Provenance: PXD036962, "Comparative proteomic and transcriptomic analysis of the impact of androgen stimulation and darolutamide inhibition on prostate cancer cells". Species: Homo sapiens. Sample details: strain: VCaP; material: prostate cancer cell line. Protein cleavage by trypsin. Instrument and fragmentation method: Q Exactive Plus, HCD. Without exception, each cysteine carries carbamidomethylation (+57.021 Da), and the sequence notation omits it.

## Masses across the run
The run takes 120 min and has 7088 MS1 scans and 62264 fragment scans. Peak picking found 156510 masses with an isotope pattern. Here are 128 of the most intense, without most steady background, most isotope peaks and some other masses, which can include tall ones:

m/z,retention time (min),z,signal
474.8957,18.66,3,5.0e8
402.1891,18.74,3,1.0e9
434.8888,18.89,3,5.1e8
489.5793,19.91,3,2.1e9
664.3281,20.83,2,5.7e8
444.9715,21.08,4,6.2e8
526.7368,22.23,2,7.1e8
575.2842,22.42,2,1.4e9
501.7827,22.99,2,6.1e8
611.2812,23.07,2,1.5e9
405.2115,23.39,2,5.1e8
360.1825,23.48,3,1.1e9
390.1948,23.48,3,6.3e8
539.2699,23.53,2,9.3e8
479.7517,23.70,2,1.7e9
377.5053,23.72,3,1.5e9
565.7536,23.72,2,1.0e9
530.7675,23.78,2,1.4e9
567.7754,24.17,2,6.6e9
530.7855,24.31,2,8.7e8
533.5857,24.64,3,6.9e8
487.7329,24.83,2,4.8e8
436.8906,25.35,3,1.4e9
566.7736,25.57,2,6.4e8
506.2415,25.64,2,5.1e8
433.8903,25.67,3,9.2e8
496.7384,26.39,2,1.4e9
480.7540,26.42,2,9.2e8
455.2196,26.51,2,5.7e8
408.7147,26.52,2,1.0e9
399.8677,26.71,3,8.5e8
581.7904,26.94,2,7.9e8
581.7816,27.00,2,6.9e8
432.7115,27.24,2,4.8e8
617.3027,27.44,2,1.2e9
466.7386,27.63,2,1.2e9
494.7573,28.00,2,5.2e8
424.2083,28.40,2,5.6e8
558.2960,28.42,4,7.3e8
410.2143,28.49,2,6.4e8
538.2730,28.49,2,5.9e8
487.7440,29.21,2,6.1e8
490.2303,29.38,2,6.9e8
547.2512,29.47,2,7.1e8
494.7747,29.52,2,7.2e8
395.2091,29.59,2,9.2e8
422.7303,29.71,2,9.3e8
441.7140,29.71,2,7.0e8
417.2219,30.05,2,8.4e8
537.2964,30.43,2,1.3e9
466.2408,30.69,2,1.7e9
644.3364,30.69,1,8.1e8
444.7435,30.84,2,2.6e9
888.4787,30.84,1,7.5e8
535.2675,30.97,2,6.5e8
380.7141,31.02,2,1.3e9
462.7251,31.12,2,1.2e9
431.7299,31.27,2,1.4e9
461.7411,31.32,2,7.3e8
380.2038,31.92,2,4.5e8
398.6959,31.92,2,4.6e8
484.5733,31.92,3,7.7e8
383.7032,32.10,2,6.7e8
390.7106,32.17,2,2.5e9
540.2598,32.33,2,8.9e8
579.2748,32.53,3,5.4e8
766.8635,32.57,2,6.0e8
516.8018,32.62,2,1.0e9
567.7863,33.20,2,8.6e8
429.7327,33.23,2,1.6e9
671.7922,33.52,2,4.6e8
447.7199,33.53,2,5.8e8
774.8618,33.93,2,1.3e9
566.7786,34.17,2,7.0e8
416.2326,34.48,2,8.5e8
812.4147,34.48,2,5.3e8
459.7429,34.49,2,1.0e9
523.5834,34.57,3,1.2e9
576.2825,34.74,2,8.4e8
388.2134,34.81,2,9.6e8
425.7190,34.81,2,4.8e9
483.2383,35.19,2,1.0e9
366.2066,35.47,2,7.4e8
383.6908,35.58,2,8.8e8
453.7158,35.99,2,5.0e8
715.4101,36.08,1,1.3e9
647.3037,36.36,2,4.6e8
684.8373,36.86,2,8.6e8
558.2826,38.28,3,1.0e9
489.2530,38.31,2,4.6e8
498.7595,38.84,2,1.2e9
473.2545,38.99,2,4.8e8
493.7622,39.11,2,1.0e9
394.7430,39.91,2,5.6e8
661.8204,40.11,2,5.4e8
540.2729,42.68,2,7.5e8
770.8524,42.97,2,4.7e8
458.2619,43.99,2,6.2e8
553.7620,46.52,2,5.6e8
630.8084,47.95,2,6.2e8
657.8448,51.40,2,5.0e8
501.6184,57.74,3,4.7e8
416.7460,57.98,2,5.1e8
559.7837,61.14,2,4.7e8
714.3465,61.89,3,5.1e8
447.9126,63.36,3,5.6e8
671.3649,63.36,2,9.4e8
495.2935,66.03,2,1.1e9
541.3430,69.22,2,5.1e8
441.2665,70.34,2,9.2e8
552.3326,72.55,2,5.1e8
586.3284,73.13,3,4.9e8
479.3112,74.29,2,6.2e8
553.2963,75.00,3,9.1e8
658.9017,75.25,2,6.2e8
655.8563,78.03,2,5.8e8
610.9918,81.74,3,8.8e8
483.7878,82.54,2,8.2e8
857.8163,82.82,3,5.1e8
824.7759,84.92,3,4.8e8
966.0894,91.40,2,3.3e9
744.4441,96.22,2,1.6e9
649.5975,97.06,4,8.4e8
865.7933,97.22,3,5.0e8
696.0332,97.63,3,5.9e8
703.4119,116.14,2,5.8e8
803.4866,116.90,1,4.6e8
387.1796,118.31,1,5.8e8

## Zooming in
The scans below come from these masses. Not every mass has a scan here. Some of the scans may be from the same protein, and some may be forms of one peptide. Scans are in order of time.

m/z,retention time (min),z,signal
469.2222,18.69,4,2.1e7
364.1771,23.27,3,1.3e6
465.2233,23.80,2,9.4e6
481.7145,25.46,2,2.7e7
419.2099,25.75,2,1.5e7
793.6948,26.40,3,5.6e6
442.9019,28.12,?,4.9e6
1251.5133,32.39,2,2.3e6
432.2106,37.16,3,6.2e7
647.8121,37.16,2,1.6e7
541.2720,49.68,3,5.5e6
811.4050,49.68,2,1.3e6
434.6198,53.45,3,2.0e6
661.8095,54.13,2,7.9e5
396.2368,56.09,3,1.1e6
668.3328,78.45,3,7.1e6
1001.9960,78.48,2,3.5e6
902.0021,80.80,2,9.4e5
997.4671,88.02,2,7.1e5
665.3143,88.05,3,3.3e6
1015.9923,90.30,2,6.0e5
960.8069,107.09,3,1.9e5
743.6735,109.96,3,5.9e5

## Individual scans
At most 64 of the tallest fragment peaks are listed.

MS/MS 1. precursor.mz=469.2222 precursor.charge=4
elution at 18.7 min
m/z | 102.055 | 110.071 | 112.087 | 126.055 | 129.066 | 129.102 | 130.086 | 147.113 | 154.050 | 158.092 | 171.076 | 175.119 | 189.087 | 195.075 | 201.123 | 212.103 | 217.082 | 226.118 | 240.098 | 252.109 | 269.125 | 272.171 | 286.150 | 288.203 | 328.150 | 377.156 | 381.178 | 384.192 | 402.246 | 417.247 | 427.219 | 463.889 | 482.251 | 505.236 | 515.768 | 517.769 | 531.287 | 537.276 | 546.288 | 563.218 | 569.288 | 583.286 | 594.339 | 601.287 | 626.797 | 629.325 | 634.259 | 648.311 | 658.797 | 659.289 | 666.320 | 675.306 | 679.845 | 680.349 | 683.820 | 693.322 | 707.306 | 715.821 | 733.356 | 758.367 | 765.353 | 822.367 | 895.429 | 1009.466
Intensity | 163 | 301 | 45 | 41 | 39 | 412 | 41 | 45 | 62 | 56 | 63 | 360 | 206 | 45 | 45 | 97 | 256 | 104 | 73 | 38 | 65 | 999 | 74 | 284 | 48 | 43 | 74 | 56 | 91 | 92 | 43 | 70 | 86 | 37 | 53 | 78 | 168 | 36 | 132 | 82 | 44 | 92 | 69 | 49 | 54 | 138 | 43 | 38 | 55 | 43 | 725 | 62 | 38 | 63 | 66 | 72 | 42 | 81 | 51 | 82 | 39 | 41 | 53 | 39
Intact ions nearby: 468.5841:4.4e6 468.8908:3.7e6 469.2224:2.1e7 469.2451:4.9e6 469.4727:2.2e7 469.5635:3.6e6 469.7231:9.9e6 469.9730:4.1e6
Best candidate: KSEVNDKNHEM[+15.9949]EEIR
Certainty: 0.99
Protein: Structural maintenance of chromosomes protein 1A (SMC1A, Q14683)
Annotated peaks: y1 at 175.119, imm. H at 110.071, y2 at 288.203, imm. E at 102.055, y5-CH4SO at 629.325, y4 at 546.288, y3 at 417.247, y6-CH4SO at 758.367, y11++ at 715.821, y5 at 693.322, y11-CH4SO++ at 683.820, y5-H2O at 675.306, y1-NH3 at 158.092, y10++ at 658.797, y10-CH4SO++ at 626.797, y7-CH4SO at 895.429, y12-CH4SO++ at 733.356, y9++ at 601.287, b3-NH3 at 328.150, imm. R-NH3 at 112.087, y9-CH4SO++ at 569.288, b4-NH3 at 427.219, y11-NH3++ at 707.306, y6 at 822.367, y12++ at 765.353, y8-CH4SO at 1009.466

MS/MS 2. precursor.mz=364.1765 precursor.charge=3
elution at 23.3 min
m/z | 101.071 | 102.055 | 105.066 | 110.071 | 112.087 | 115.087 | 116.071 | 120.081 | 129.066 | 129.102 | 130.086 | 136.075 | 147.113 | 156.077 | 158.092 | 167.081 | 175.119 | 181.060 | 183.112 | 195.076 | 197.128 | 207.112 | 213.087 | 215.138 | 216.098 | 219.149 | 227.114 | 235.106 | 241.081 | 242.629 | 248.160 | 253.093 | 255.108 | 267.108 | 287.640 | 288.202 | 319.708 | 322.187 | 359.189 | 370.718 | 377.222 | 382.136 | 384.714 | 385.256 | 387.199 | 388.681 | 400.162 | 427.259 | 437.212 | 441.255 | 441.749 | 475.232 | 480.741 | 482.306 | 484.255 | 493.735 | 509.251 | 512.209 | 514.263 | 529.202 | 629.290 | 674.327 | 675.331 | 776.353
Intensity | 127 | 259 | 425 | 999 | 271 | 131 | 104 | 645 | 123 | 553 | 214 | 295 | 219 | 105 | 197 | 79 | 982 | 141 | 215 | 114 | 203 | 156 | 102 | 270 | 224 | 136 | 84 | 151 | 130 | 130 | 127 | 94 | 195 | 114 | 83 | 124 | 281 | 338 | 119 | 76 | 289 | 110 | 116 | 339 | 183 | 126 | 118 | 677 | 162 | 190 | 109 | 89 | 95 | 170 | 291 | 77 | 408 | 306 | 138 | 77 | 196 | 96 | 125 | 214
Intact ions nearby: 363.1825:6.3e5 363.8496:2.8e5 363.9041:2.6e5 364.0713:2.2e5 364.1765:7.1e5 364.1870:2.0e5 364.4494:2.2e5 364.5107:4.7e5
Best candidate: SQVFDHETK
Certainty: 0.99
Protein: Probable RNA-binding protein 19 (RBM19, Q9Y4C8)
Annotated peaks: imm. H at 110.071, imm. F at 120.081, y1-H2O at 129.102, imm. E at 102.055, b2 at 216.098, y1 at 147.113, y1-NH3 at 130.086, y6 at 776.353, y5 at 629.290, y4 at 514.263, y2 at 248.160, imm. Q at 101.071, y6++ at 388.681, y3-H2O at 359.189, int(FDH) at 400.162, int(DHE) at 382.136, y2-NH3++ at 116.071, y8-NH3++ at 493.735, int(FDHE) at 529.202

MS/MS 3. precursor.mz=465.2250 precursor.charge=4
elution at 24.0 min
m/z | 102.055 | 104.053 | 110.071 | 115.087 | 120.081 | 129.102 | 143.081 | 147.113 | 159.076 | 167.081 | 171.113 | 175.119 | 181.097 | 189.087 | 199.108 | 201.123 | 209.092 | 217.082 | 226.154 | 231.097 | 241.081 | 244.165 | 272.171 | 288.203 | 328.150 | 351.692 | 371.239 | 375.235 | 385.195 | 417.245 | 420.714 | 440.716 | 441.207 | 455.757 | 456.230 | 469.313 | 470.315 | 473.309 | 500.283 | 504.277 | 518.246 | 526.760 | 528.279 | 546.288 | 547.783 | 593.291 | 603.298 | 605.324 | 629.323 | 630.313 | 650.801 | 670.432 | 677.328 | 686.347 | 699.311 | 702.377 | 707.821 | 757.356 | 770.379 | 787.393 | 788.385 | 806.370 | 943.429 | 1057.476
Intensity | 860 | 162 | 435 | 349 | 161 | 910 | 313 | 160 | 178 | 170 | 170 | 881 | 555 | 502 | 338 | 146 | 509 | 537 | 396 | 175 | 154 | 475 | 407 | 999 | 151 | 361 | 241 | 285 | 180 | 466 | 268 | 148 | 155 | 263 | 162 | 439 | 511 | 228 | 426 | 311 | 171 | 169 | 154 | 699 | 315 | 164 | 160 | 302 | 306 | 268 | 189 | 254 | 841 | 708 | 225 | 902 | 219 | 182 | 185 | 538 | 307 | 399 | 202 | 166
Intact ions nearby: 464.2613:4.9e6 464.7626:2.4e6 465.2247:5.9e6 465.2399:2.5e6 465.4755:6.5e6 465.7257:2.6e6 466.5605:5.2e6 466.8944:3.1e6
Relative to scan 1, this peptide measures about 15.99 Da lighter. Recurring here: that scan's y1, y2, y3 and y4. Moved by the same mass, divided by the ion's charge: that scan's y5 to 677.328, y6 to 806.370, y9++ to 593.291, y10++ to 650.801, y11++ to 707.821.
Best candidate: KSEVNDKNHEMEEIR
Certainty: 0.99
Protein: Structural maintenance of chromosomes protein 1A (SMC1A, Q14683)
Annotated peaks: y2 at 288.203, y1 at 175.119, imm. E at 102.055, y5 at 677.328, y4 at 546.288, y3 at 417.245, imm. H at 110.071, y6 at 806.370, b2-NH3 at 199.108, y11-NH3++ at 699.311, y11++ at 707.821, y7 at 943.429, y10++ at 650.801, y12++ at 757.356, b9-NH3++ at 518.246, b9++ at 526.760, y8 at 1057.476, y9++ at 593.291, imm. M at 104.053, y4-H2O at 528.279, b3-NH3 at 328.150

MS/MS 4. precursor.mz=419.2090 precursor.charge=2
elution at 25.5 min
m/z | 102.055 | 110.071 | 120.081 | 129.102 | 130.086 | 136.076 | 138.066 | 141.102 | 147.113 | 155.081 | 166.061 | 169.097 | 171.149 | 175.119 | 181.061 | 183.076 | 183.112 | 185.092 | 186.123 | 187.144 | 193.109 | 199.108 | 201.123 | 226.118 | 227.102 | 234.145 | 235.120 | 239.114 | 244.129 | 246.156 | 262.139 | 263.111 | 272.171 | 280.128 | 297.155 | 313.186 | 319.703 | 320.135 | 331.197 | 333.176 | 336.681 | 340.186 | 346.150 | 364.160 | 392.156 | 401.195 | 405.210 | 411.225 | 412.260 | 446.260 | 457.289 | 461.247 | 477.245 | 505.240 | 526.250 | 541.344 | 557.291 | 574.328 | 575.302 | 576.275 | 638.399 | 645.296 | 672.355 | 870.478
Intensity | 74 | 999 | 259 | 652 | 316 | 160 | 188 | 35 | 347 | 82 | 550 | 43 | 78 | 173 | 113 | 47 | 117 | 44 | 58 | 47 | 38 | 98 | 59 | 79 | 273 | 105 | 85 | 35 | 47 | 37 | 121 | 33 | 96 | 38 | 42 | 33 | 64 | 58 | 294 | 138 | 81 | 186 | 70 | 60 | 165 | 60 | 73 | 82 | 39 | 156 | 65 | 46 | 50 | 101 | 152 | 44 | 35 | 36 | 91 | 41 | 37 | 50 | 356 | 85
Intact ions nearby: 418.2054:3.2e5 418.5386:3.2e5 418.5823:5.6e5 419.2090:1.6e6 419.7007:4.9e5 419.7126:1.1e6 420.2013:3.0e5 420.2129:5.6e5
Best candidate: [+27.9949]-HPELADK
Certainty: 0.90
Protein: Small ribosomal subunit protein eS10 (RPS10, P46783) (or a close relative)
Annotated peaks: imm. H at 110.071, y1-H2O at 129.102, b1 at 166.061, y6 at 672.355, y1 at 147.113, y1-NH3 at 130.086, int(PE) at 227.102, a1 at 138.066, int(PEL) at 340.186, b3 at 392.156, y4 at 446.260, int(PELAD) at 526.250, y3 at 333.176, y2 at 262.139, b4 at 505.240, int(PE-CO) at 199.108, y5 at 575.302, a2 at 235.120, int(PELA) at 411.225, y6++ at 336.681, imm. E at 102.055, a3 at 364.160, a4 at 477.245, y2-H2O at 244.129, b5 at 576.275, y5-H2O at 557.291, b2 at 263.111

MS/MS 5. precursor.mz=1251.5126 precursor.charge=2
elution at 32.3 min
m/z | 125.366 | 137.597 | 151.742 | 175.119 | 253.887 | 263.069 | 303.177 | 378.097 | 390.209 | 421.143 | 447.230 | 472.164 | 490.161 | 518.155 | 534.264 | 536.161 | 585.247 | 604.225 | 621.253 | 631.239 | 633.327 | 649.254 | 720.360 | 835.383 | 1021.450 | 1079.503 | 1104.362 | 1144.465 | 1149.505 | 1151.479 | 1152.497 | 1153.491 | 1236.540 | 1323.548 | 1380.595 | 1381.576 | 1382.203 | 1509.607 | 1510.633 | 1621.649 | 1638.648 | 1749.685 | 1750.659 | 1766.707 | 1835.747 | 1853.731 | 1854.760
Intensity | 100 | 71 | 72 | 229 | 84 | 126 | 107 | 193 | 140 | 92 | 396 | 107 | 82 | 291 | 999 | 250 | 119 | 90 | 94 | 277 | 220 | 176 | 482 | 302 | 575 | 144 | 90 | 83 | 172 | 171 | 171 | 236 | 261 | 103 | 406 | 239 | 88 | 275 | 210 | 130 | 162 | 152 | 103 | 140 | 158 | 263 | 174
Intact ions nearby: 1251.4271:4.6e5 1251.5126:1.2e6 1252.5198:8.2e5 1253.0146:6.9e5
Best candidate: GTM[+15.9949]DDISQEEGSSQGEDSVSGSQR
Certainty: 0.99
Protein: Structural maintenance of chromosomes protein 1A (SMC1A, Q14683)
Annotated peaks: y5 at 534.264, y10 at 1021.450, y7 at 720.360, y14 at 1380.595, y4 at 447.230, y8 at 835.383, b5-H2O at 518.155, b6-H2O at 631.239, y12 at 1236.540, b5 at 536.161, y1 at 175.119, y6 at 633.327, int(M[+15.9949]DD) at 378.097, b6 at 649.254, y11 at 1149.505, y18-H2O at 1835.747, y3 at 390.209, y16-NH3 at 1621.649, int(M[+15.9949]D) at 263.069, b6-CH4SO at 585.247, y2 at 303.177, b5-CH4SO at 472.164, a6 at 621.253, b4 at 421.143

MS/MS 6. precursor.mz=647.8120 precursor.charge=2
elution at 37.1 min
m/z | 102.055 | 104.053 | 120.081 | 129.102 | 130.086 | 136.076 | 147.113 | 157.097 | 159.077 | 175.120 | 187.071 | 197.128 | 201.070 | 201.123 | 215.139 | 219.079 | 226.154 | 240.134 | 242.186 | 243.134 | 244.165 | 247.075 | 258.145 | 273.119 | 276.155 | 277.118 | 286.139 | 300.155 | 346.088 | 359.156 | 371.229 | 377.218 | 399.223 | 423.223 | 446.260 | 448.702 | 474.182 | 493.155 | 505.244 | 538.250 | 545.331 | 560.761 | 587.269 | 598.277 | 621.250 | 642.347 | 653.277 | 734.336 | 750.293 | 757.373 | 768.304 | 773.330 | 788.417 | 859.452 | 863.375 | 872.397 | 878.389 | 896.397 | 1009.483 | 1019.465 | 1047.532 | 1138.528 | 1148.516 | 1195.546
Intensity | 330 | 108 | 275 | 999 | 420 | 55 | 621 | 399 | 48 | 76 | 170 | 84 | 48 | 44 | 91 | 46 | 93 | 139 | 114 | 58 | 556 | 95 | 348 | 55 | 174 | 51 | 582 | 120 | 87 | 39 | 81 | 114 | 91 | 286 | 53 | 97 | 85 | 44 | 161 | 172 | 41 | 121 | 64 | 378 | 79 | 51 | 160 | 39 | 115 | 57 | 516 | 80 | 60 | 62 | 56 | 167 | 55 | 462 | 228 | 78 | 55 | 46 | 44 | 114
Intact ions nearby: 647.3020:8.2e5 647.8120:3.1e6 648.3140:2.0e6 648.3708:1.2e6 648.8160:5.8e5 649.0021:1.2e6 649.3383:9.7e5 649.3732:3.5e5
Best candidate: VGELKDDDFEK
Certainty: 0.99
Protein: Dual specificity mitogen-activated protein kinase kinase 1 (MAP2K1, Q02750)
Annotated peaks: a2 at 129.102, y1 at 147.113, b3 at 286.139, y6 at 768.304, y7 at 896.397, y1-NH3 at 130.086, b2 at 157.097, y10++ at 598.277, a3 at 258.145, imm. E at 102.055, y3 at 423.223, imm. F at 120.081, y8 at 1009.483, y2 at 276.155, y4 at 538.250, int(GE) at 187.071, b8 at 872.397, y8++ at 505.244, y5 at 653.277, y9-H2O++ at 560.761, int(GEL) at 300.155, y6-H2O at 750.293, int(LK) at 242.186, y10 at 1195.546, y7++ at 448.702, b4 at 399.223, int(EL-CO) at 215.139, int(DDD) at 346.088, int(KDDD) at 474.182, a4 at 371.229, b9 at 1019.465, int(EL) at 243.134, b7 at 757.373, y7-H2O at 878.389, int(FE) at 277.118, b6 at 642.347, int(GE-CO) at 159.077, y9 at 1138.528, b10 at 1148.516, int(DDDF) at 493.155, int(KDD) at 359.156

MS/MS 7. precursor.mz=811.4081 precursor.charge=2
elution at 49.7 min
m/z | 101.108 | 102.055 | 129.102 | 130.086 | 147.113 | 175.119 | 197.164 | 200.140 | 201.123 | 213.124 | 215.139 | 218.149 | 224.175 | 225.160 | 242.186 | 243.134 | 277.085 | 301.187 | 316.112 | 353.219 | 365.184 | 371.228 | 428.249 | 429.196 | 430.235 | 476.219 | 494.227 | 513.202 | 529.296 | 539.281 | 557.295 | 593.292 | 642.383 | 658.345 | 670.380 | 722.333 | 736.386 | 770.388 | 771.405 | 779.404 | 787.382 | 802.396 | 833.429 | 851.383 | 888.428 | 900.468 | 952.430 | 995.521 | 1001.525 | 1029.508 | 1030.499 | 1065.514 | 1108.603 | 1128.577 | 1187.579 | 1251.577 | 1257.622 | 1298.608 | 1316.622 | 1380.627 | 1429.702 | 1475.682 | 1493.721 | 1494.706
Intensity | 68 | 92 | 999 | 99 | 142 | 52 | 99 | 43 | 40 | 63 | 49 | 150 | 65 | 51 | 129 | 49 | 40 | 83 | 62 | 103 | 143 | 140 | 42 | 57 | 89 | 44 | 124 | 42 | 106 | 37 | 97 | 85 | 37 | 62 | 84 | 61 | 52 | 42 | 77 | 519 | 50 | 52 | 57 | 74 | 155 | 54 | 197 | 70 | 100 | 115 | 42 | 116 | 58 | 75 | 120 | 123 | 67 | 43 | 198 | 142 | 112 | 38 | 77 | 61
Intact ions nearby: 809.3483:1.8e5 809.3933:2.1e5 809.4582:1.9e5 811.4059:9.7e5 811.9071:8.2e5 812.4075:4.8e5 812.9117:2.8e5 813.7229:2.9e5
Best candidate: KLEGELTEEVEM[+15.9949]AK
Certainty: 0.99
Protein: Structural maintenance of chromosomes protein 1A (SMC1A, Q14683)
Annotated peaks: y1-H2O at 129.102, prec-CH4SO++ at 779.404, y12-CH4SO at 1316.622, y8 at 952.430, y8-CH4SO at 888.428, y2 at 218.149, y3 at 365.184, y1 at 147.113, y12 at 1380.627, b3 at 371.228, b2 at 242.186, y4 at 494.227, y11 at 1251.577, y11-CH4SO at 1187.579, y9 at 1065.514, b9 at 1029.508, y13-CH4SO at 1429.702, a5 at 529.296, b3-H2O at 353.219, y1-NH3 at 130.086, b5 at 557.295, imm. E at 102.055, y5 at 593.292, b6 at 670.380, y3-CH4SO at 301.187, y13 at 1493.721, b10 at 1128.577, y7 at 851.383, a1 at 101.108, b11 at 1257.622, b2-H2O at 224.175, int(EGE) at 316.112, y6 at 722.333, int(LEGE) at 429.196, b8 at 900.468, prec-H2O++ at 802.396, b2-NH3 at 225.160, y7-CH4SO at 787.382, int(LT) at 215.139, int(LE) at 243.134, y4-H2O at 476.219, y2-H2O at 200.140, b4 at 428.249, y2-NH3 at 201.123, int(EM[+15.9949]) at 277.085, b13 at 1475.682, b5-H2O at 539.281, a6 at 642.383

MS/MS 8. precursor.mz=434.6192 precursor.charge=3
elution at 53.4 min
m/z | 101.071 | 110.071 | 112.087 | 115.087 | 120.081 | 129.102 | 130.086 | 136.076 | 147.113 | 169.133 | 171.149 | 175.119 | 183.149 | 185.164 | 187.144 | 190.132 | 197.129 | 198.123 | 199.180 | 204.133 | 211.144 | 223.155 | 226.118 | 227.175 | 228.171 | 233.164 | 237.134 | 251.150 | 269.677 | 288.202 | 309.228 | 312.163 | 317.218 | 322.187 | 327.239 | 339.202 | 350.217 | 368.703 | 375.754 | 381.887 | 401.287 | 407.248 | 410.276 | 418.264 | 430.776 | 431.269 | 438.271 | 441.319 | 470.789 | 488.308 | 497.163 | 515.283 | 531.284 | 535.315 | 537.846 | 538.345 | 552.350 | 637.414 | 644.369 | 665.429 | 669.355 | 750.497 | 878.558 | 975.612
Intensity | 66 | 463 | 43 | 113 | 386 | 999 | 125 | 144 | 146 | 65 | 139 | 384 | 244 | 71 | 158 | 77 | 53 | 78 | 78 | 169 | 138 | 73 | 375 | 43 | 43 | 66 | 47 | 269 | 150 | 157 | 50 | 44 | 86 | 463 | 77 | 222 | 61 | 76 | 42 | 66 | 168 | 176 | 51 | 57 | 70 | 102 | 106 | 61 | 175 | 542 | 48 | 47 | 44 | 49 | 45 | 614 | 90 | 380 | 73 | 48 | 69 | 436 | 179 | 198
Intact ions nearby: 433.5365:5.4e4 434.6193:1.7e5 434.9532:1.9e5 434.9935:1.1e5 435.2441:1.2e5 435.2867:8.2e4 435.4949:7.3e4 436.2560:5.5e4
Best candidate: KVVPQLVHILR
Certainty: 0.99
Protein: AP-1 complex subunit gamma-like 2 (AP1G2, O75843)
Annotated peaks: y4 at 538.345, y8++ at 488.308, imm. H at 110.071, y6 at 750.497, y1 at 175.119, y5 at 637.414, int(PQ) at 226.118, int(HI) at 251.150, int(PQL) at 339.202, y8 at 975.612, y7 at 878.558, b4-NH3++ at 204.133, y3 at 401.287, y2 at 288.202, y4++ at 269.677, b2-NH3 at 211.144, int(VPQL) at 438.271, y7-NH3++ at 431.269, b5 at 552.350, int(IL-CO) at 199.180, int(PQ-CO) at 198.123, b3 at 327.239, int(HI-CO) at 223.155, imm. Q at 101.071, int(VP-CO) at 169.133, int(LVH) at 350.217, int(VP) at 197.129, b3-H2O at 309.228, b6 at 665.429, int(VH) at 237.134, y9++ at 537.846, int(IL) at 227.175, b2 at 228.171, imm. R-NH3 at 112.087, y6++ at 375.754

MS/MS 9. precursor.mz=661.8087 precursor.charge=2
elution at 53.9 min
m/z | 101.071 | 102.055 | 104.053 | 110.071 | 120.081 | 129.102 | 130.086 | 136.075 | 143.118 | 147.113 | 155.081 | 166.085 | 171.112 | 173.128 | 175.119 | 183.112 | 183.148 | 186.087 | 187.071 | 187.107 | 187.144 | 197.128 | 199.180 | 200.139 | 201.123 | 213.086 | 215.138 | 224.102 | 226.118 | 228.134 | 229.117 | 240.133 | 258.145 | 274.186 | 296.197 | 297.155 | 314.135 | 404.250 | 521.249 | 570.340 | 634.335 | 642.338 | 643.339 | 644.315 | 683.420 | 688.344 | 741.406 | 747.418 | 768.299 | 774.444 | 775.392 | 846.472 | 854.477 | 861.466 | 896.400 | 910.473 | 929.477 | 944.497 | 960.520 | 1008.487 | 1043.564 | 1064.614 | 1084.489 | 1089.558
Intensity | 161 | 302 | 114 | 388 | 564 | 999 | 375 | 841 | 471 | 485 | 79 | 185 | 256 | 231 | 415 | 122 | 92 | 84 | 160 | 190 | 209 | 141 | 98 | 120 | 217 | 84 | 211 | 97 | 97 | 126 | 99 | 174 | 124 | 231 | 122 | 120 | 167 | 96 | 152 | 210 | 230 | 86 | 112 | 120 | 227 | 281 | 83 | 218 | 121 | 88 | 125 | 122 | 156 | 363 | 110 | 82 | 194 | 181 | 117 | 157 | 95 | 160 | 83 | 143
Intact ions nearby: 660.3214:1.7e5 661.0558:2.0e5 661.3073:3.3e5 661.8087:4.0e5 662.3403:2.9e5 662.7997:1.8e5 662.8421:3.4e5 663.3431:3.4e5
Best candidate: [+27.9949]-VGELKDDDFEK
Certainty: 0.40
Protein: Dual specificity mitogen-activated protein kinase kinase 1 (MAP2K1, Q02750), if the peptide is right
Annotated peaks: y1-H2O at 129.102, imm. F at 120.081, y1 at 147.113, y1-NH3 at 130.086, imm. E at 102.055, b3 at 314.135, y2-H2O at 258.145, y6 at 768.299, y7 at 896.400

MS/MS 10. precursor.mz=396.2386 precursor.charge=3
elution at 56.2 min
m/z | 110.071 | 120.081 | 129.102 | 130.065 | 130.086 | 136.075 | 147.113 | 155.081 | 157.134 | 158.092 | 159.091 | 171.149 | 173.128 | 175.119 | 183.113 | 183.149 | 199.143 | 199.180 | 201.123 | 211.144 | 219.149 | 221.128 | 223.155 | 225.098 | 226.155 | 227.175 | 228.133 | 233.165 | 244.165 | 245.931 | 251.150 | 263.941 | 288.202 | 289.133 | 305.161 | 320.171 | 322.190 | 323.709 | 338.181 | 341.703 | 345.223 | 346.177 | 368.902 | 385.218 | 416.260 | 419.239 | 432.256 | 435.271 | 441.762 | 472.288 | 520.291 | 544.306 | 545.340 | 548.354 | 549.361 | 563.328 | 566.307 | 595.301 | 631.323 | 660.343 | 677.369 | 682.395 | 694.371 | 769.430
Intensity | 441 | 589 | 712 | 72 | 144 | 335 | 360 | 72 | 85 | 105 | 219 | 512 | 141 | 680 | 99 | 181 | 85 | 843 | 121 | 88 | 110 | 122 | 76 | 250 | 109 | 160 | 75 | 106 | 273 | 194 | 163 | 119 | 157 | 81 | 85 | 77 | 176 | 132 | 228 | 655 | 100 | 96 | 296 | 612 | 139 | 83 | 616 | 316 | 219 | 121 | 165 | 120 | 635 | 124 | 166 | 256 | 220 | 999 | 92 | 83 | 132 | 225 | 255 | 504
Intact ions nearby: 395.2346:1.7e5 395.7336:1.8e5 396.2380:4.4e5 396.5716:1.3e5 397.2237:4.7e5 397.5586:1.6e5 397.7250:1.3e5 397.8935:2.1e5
Best candidate: SKLPLQTIMR
Certainty: 0.90
Protein: Protein HID1 (HID1, Q8IV36)
Annotated peaks: y1 at 175.119, y4 at 520.291, y1-NH3 at 158.092, y5-NH3 at 631.323, y3 at 419.239, y2-NH3 at 289.133

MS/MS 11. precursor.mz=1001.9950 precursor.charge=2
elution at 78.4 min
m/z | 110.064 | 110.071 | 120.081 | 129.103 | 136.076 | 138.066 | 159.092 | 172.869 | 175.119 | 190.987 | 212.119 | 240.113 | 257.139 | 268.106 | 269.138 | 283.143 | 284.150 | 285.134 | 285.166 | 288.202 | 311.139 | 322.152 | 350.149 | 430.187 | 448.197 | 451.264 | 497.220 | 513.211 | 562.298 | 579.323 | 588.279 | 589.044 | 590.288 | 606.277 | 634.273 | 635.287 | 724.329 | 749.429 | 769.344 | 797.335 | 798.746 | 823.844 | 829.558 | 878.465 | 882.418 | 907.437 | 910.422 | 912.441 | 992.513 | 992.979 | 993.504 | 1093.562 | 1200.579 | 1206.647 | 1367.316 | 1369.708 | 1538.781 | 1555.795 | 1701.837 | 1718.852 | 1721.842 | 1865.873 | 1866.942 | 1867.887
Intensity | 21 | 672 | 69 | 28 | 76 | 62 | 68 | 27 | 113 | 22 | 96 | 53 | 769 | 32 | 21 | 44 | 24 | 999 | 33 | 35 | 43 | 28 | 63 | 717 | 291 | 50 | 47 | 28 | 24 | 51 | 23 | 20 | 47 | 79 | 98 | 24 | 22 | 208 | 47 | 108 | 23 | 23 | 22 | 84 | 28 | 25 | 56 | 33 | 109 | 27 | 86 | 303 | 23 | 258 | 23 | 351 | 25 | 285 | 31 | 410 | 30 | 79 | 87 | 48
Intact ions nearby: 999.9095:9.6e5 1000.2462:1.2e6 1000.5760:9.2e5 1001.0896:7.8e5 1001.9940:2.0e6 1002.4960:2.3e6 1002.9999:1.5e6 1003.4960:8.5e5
Best candidate: HFYWYLTNEGIQYLR
Certainty: 0.99
Protein: Small ribosomal subunit protein eS10 (RPS10, P46783)
Annotated peaks: b2 at 285.134, a2 at 257.139, b3-H2O at 430.187, imm. H at 110.071, y13 at 1718.852, y11 at 1369.708, y9 at 1093.562, b3 at 448.197, y12 at 1555.795, y10 at 1206.647, y6 at 749.429, y1 at 175.119, y8 at 992.513, b5 at 797.335, b4 at 634.273, y7 at 878.465, a4 at 606.277, imm. Y at 136.076, imm. F at 120.081, imm. W at 159.092, int(YW) at 350.149, b6 at 910.422, y4 at 579.323, y3 at 451.264, a5 at 769.344, int(FYW) at 497.220, int(FY-CO) at 283.143, int(FY) at 311.139, y2 at 288.202, y13-NH3 at 1701.837, int(YWY) at 513.211, int(YW-CO) at 322.152, prec-H2O++ at 992.979, y4-NH3 at 562.298

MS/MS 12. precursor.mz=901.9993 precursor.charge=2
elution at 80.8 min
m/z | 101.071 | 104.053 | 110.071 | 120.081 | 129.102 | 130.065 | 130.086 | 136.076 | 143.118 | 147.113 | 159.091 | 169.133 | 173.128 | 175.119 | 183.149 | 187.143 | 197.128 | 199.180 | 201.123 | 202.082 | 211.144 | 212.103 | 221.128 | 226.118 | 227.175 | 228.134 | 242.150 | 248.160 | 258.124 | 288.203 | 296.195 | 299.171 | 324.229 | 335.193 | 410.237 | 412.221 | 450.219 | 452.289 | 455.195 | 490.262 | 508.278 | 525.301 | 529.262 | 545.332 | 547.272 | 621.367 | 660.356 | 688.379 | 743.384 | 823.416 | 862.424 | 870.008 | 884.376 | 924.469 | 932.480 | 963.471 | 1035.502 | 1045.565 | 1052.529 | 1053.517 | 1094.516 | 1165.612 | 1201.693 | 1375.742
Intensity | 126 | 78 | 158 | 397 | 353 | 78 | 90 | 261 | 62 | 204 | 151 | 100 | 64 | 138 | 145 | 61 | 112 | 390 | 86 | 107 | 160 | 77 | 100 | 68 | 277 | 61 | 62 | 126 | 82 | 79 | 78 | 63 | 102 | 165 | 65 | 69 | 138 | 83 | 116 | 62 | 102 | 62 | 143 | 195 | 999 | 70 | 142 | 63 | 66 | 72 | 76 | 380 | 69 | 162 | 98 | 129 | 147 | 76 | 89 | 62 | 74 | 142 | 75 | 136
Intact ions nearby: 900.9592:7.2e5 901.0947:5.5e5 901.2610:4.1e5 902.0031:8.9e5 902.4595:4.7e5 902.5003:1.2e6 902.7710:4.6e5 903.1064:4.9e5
Best candidate: LLSNPLLQTYLPN[+0.9840]STK
Certainty: 0.99
Protein: Protein HID1 (HID1, Q8IV36)
Annotated peaks: y5 at 547.272, a2 at 199.180, y1-H2O at 129.102, b2 at 227.175, imm. Y at 136.076, y1 at 147.113, y3 at 335.193, y8 at 924.469, int(PL) at 211.144, y9-NH3 at 1035.502, int(PL-CO) at 183.149, y5-H2O at 529.262, y10 at 1165.612, y6 at 660.356, y4 at 450.219, y12 at 1375.742, imm. Q at 101.071, y2 at 248.160, int(SN) at 202.082, int(PLL) at 324.229, b5-NH3 at 508.278, y1-NH3 at 130.086, y9 at 1052.529, int(LS) at 201.123, int(PLLQ) at 452.289, b3-H2O at 296.195, int(NP) at 212.103, y7 at 823.416, b6-NH3 at 621.367, int(LSNP) at 412.221, b4-H2O at 410.237, int(LS-CO) at 173.128, y12++ at 688.379, b5 at 525.301, int(LQ) at 242.150

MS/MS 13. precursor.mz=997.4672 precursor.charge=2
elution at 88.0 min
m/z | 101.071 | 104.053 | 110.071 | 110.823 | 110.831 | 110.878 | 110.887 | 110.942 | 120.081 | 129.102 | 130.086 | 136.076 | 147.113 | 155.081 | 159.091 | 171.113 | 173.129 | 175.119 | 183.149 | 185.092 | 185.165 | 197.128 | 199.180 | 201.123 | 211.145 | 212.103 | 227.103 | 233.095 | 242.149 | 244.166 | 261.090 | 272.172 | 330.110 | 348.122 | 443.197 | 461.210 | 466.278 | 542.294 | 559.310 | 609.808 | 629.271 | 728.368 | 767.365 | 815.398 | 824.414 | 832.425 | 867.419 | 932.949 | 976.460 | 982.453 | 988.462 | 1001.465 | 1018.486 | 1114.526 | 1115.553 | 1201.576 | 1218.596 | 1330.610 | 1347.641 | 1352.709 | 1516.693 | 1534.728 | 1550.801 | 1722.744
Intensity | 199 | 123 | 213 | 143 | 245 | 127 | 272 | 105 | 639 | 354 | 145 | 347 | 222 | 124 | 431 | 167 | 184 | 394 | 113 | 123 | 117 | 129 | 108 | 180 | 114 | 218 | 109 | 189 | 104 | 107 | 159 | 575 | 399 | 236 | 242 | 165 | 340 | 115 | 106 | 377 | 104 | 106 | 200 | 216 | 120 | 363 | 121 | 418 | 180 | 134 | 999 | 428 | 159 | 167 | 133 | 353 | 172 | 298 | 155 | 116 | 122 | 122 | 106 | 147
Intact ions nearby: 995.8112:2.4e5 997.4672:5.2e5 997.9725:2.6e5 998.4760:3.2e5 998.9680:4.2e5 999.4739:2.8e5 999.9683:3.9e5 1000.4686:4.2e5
Best candidate: EMSLWESLGESWMRPR
Certainty: 0.99
Protein: Epidermal growth factor receptor kinase substrate 8-like protein 2 (EPS8L2, Q9H6S3)
Annotated peaks: prec-H2O++ at 988.462, y2 at 272.172, imm. W at 159.091, y8-NH3 at 1001.465, y15++ at 932.949, b3-H2O at 330.110, y1 at 175.119, y10++ at 609.808, y6 at 832.425, y10-NH3 at 1201.576, y11-NH3 at 1330.610, b4-H2O at 443.197, b3 at 348.122, y6-NH3 at 815.398, y12++ at 767.365, a2 at 233.095, int(SL-CO) at 173.129, b8 at 976.460, int(SL) at 201.123, y10 at 1218.596, y9-NH3 at 1114.526, int(LG) at 171.113, b4 at 461.210, b2 at 261.090, y8 at 1018.486, y11 at 1347.641, b14 at 1722.744, imm. M at 104.053, y12-NH3 at 1516.693, y14++ at 867.419, y4-NH3 at 542.294, y4 at 559.310, y5-NH3 at 728.368, b5-H2O at 629.271

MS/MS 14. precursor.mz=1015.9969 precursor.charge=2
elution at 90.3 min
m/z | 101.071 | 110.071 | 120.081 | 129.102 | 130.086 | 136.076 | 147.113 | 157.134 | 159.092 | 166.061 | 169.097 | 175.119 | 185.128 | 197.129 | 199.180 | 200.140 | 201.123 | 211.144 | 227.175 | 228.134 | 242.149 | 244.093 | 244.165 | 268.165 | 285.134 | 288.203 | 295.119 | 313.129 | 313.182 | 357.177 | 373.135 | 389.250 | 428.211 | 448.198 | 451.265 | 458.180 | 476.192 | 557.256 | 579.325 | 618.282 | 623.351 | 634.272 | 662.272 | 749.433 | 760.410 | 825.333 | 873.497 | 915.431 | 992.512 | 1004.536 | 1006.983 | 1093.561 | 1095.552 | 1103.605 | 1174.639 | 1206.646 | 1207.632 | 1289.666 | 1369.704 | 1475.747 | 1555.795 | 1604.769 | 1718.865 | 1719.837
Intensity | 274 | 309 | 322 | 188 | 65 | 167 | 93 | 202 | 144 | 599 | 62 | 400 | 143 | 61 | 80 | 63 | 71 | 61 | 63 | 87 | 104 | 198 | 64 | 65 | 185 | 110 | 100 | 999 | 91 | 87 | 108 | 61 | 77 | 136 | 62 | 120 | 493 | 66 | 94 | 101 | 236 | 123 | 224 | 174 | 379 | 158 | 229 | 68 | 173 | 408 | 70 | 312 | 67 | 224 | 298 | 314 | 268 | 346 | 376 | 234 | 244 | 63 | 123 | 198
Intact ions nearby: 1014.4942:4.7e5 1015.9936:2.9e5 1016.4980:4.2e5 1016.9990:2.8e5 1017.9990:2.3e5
Relative to scan 11, this peptide measures about 28.00 Da heavier. Shared peaks include scan 11's y4, y6, y8, y9, y10, y11, y12 and y13. Shifted by that mass: that scan's b2 to 313.129, b3 to 476.192, b4 to 662.272, b5 to 825.333.
Best candidate: [+27.9949]-HFYWYLTNEGIQYLR
Certainty: 0.90
Protein: Small ribosomal subunit protein eS10 (RPS10, P46783)
Annotated peaks: b2 at 313.129, b1 at 166.061, b3 at 476.192, y1 at 175.119, y11 at 1369.704, imm. F at 120.081, y10 at 1206.646, y9 at 1093.561, imm. H at 110.071, imm. Q at 101.071, y12 at 1555.795, b4 at 662.272, int(NE) at 244.093, a2 at 285.134, y6 at 749.433, y8 at 992.512, imm. Y at 136.076, b5 at 825.333, imm. W at 159.092, a3 at 448.198, a4 at 634.272, y13 at 1718.865, b3-H2O at 458.180, y2 at 288.203, int(IQ) at 242.149, b2-H2O at 295.119, y4 at 579.325, int(EGIQ) at 428.211, prec-H2O++ at 1006.983, y3 at 451.265

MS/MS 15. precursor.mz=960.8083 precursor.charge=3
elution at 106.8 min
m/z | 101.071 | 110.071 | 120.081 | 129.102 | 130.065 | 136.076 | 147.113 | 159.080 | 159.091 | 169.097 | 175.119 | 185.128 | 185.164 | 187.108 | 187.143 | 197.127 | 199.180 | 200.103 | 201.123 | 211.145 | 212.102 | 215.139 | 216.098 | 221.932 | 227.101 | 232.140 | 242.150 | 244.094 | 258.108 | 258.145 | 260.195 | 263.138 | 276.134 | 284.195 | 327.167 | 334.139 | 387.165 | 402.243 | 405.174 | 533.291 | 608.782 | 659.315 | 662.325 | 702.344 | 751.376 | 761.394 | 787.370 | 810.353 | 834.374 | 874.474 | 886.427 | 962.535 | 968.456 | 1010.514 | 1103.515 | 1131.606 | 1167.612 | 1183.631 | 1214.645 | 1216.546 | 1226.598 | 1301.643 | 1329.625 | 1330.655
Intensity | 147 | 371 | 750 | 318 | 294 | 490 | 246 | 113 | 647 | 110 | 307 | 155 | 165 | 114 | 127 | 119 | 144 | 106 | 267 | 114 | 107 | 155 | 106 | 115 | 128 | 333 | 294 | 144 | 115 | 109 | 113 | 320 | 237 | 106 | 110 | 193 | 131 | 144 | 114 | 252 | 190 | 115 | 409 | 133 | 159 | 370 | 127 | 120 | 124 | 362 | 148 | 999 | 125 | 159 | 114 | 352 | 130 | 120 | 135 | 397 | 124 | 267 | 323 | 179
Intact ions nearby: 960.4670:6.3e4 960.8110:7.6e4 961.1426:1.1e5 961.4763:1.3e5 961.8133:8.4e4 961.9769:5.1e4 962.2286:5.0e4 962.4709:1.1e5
Best candidate: LQGTHYSVQSDIWSM[+15.9949]GLSLVEMAVGR
Certainty: 0.99
Protein: Dual specificity mitogen-activated protein kinase kinase 1 (MAP2K1, Q02750)
Annotated peaks: imm. W at 159.091, imm. Y at 136.076, y6 at 662.325, b11 at 1216.546, imm. H at 110.071, y7 at 761.394, y8 at 874.474, y11 at 1131.606, y2 at 232.140, b12 at 1329.625, y1 at 175.119, b2 at 242.150, a12 at 1301.643, y5 at 533.291, b11++ at 608.782, b8 at 886.427, imm. Q at 101.071, y4 at 402.243, y12-CH4SO at 1214.645, b7 at 787.370, int(GLS) at 258.145

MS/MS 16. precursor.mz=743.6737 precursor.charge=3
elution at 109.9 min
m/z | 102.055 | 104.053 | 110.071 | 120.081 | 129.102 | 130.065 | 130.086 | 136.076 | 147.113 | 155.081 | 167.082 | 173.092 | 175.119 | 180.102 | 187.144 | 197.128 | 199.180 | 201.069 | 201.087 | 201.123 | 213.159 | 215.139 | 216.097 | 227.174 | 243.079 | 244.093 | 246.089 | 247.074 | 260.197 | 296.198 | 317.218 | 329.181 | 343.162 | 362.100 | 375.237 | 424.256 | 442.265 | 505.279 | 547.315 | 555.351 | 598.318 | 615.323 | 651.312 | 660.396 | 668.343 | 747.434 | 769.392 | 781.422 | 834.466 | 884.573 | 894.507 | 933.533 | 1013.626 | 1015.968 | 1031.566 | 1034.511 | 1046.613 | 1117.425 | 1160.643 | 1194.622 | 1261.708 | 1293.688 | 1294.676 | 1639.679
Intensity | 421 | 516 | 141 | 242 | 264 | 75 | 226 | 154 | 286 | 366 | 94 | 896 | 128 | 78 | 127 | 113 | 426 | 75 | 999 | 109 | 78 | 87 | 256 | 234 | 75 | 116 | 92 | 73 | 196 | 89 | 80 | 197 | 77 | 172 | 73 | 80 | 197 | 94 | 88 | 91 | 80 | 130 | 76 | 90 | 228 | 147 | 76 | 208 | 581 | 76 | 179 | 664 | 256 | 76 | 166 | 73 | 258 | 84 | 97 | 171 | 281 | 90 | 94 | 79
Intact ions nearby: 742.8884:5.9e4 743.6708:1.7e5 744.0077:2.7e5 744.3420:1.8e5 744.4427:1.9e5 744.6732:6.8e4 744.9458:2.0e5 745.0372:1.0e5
Best candidate: AEMDDMNEVYHLLYNMLK
Certainty: 0.99
Protein: Protein diaphanous homolog 2 (DIAPH2, O60879)
Annotated peaks: b2 at 201.087, a2 at 173.092, imm. M at 104.053, imm. E at 102.055, y1 at 147.113, y1-H2O at 129.102, y5 at 668.343, y1-NH3 at 130.086, y6 at 781.422, y2 at 260.197, y7 at 894.507, int(MDD) at 362.100, y9 at 1194.622, y8 at 1031.566, imm. Y at 136.076, imm. H at 110.071, y4 at 505.279, y10 at 1293.688, int(NEV) at 343.162, y5-NH3 at 651.312

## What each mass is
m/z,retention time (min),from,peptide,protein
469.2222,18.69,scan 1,KSEVNDKNHEM[+15.9949]EEIR,SMC1A
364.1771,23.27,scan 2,SQVFDHETK,RBM19
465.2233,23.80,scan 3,KSEVNDKNHEMEEIR,SMC1A
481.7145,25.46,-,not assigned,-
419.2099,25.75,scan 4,[+27.9949]-HPELADK,RPS10 (or a close relative)
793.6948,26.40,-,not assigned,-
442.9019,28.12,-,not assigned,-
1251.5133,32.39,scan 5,GTM[+15.9949]DDISQEEGSSQGEDSVSGSQR,SMC1A
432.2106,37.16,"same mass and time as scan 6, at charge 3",VGELKDDDFEK,MAP2K1
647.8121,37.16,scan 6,VGELKDDDFEK,MAP2K1
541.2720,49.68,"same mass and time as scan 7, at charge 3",KLEGELTEEVEM[+15.9949]AK,SMC1A
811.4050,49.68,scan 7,KLEGELTEEVEM[+15.9949]AK,SMC1A
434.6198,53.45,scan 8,KVVPQLVHILR,AP1G2
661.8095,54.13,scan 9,[+27.9949]-VGELKDDDFEK (only a guess),"MAP2K1, if the peptide is right"
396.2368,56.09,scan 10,SKLPLQTIMR,HID1
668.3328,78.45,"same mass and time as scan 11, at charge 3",HFYWYLTNEGIQYLR,RPS10
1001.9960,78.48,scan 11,HFYWYLTNEGIQYLR,RPS10
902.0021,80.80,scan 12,LLSNPLLQTYLPN[+0.9840]STK,HID1
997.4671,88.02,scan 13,EMSLWESLGESWMRPR,EPS8L2
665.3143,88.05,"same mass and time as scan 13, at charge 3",EMSLWESLGESWMRPR,EPS8L2
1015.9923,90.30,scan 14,[+27.9949]-HFYWYLTNEGIQYLR,RPS10
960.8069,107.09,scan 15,LQGTHYSVQSDIWSM[+15.9949]GLSLVEMAVGR,MAP2K1
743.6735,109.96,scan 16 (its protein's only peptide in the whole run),AEMDDMNEVYHLLYNMLK,DIAPH2 (rests on one peptide)

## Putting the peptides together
- Scans 1, 3, 5 and 7: 3 peptides of Structural maintenance of chromosomes protein 1A (SMC1A, Q14683). These scans cover residues 454-467, 881-895 and 945-968 of its 1233 residues.
- Scans 4, 11 and 14: 2 peptides of Small ribosomal subunit protein eS10 (RPS10, P46783). These scans cover residues 32-38 and 66-80 of its 165 residues. 1 of the peptides could also come from a close relative.
- Scans 6 and 15: 2 peptides of Dual specificity mitogen-activated protein kinase kinase 1 (MAP2K1, Q02750). These scans cover residues 60-70 and 235-260 of its 393 residues. Scan 9 may belong here too.
- Scans 10 and 12: 2 peptides of Protein HID1 (HID1, Q8IV36). These scans cover residues 348-363 and 690-699 of its 788 residues.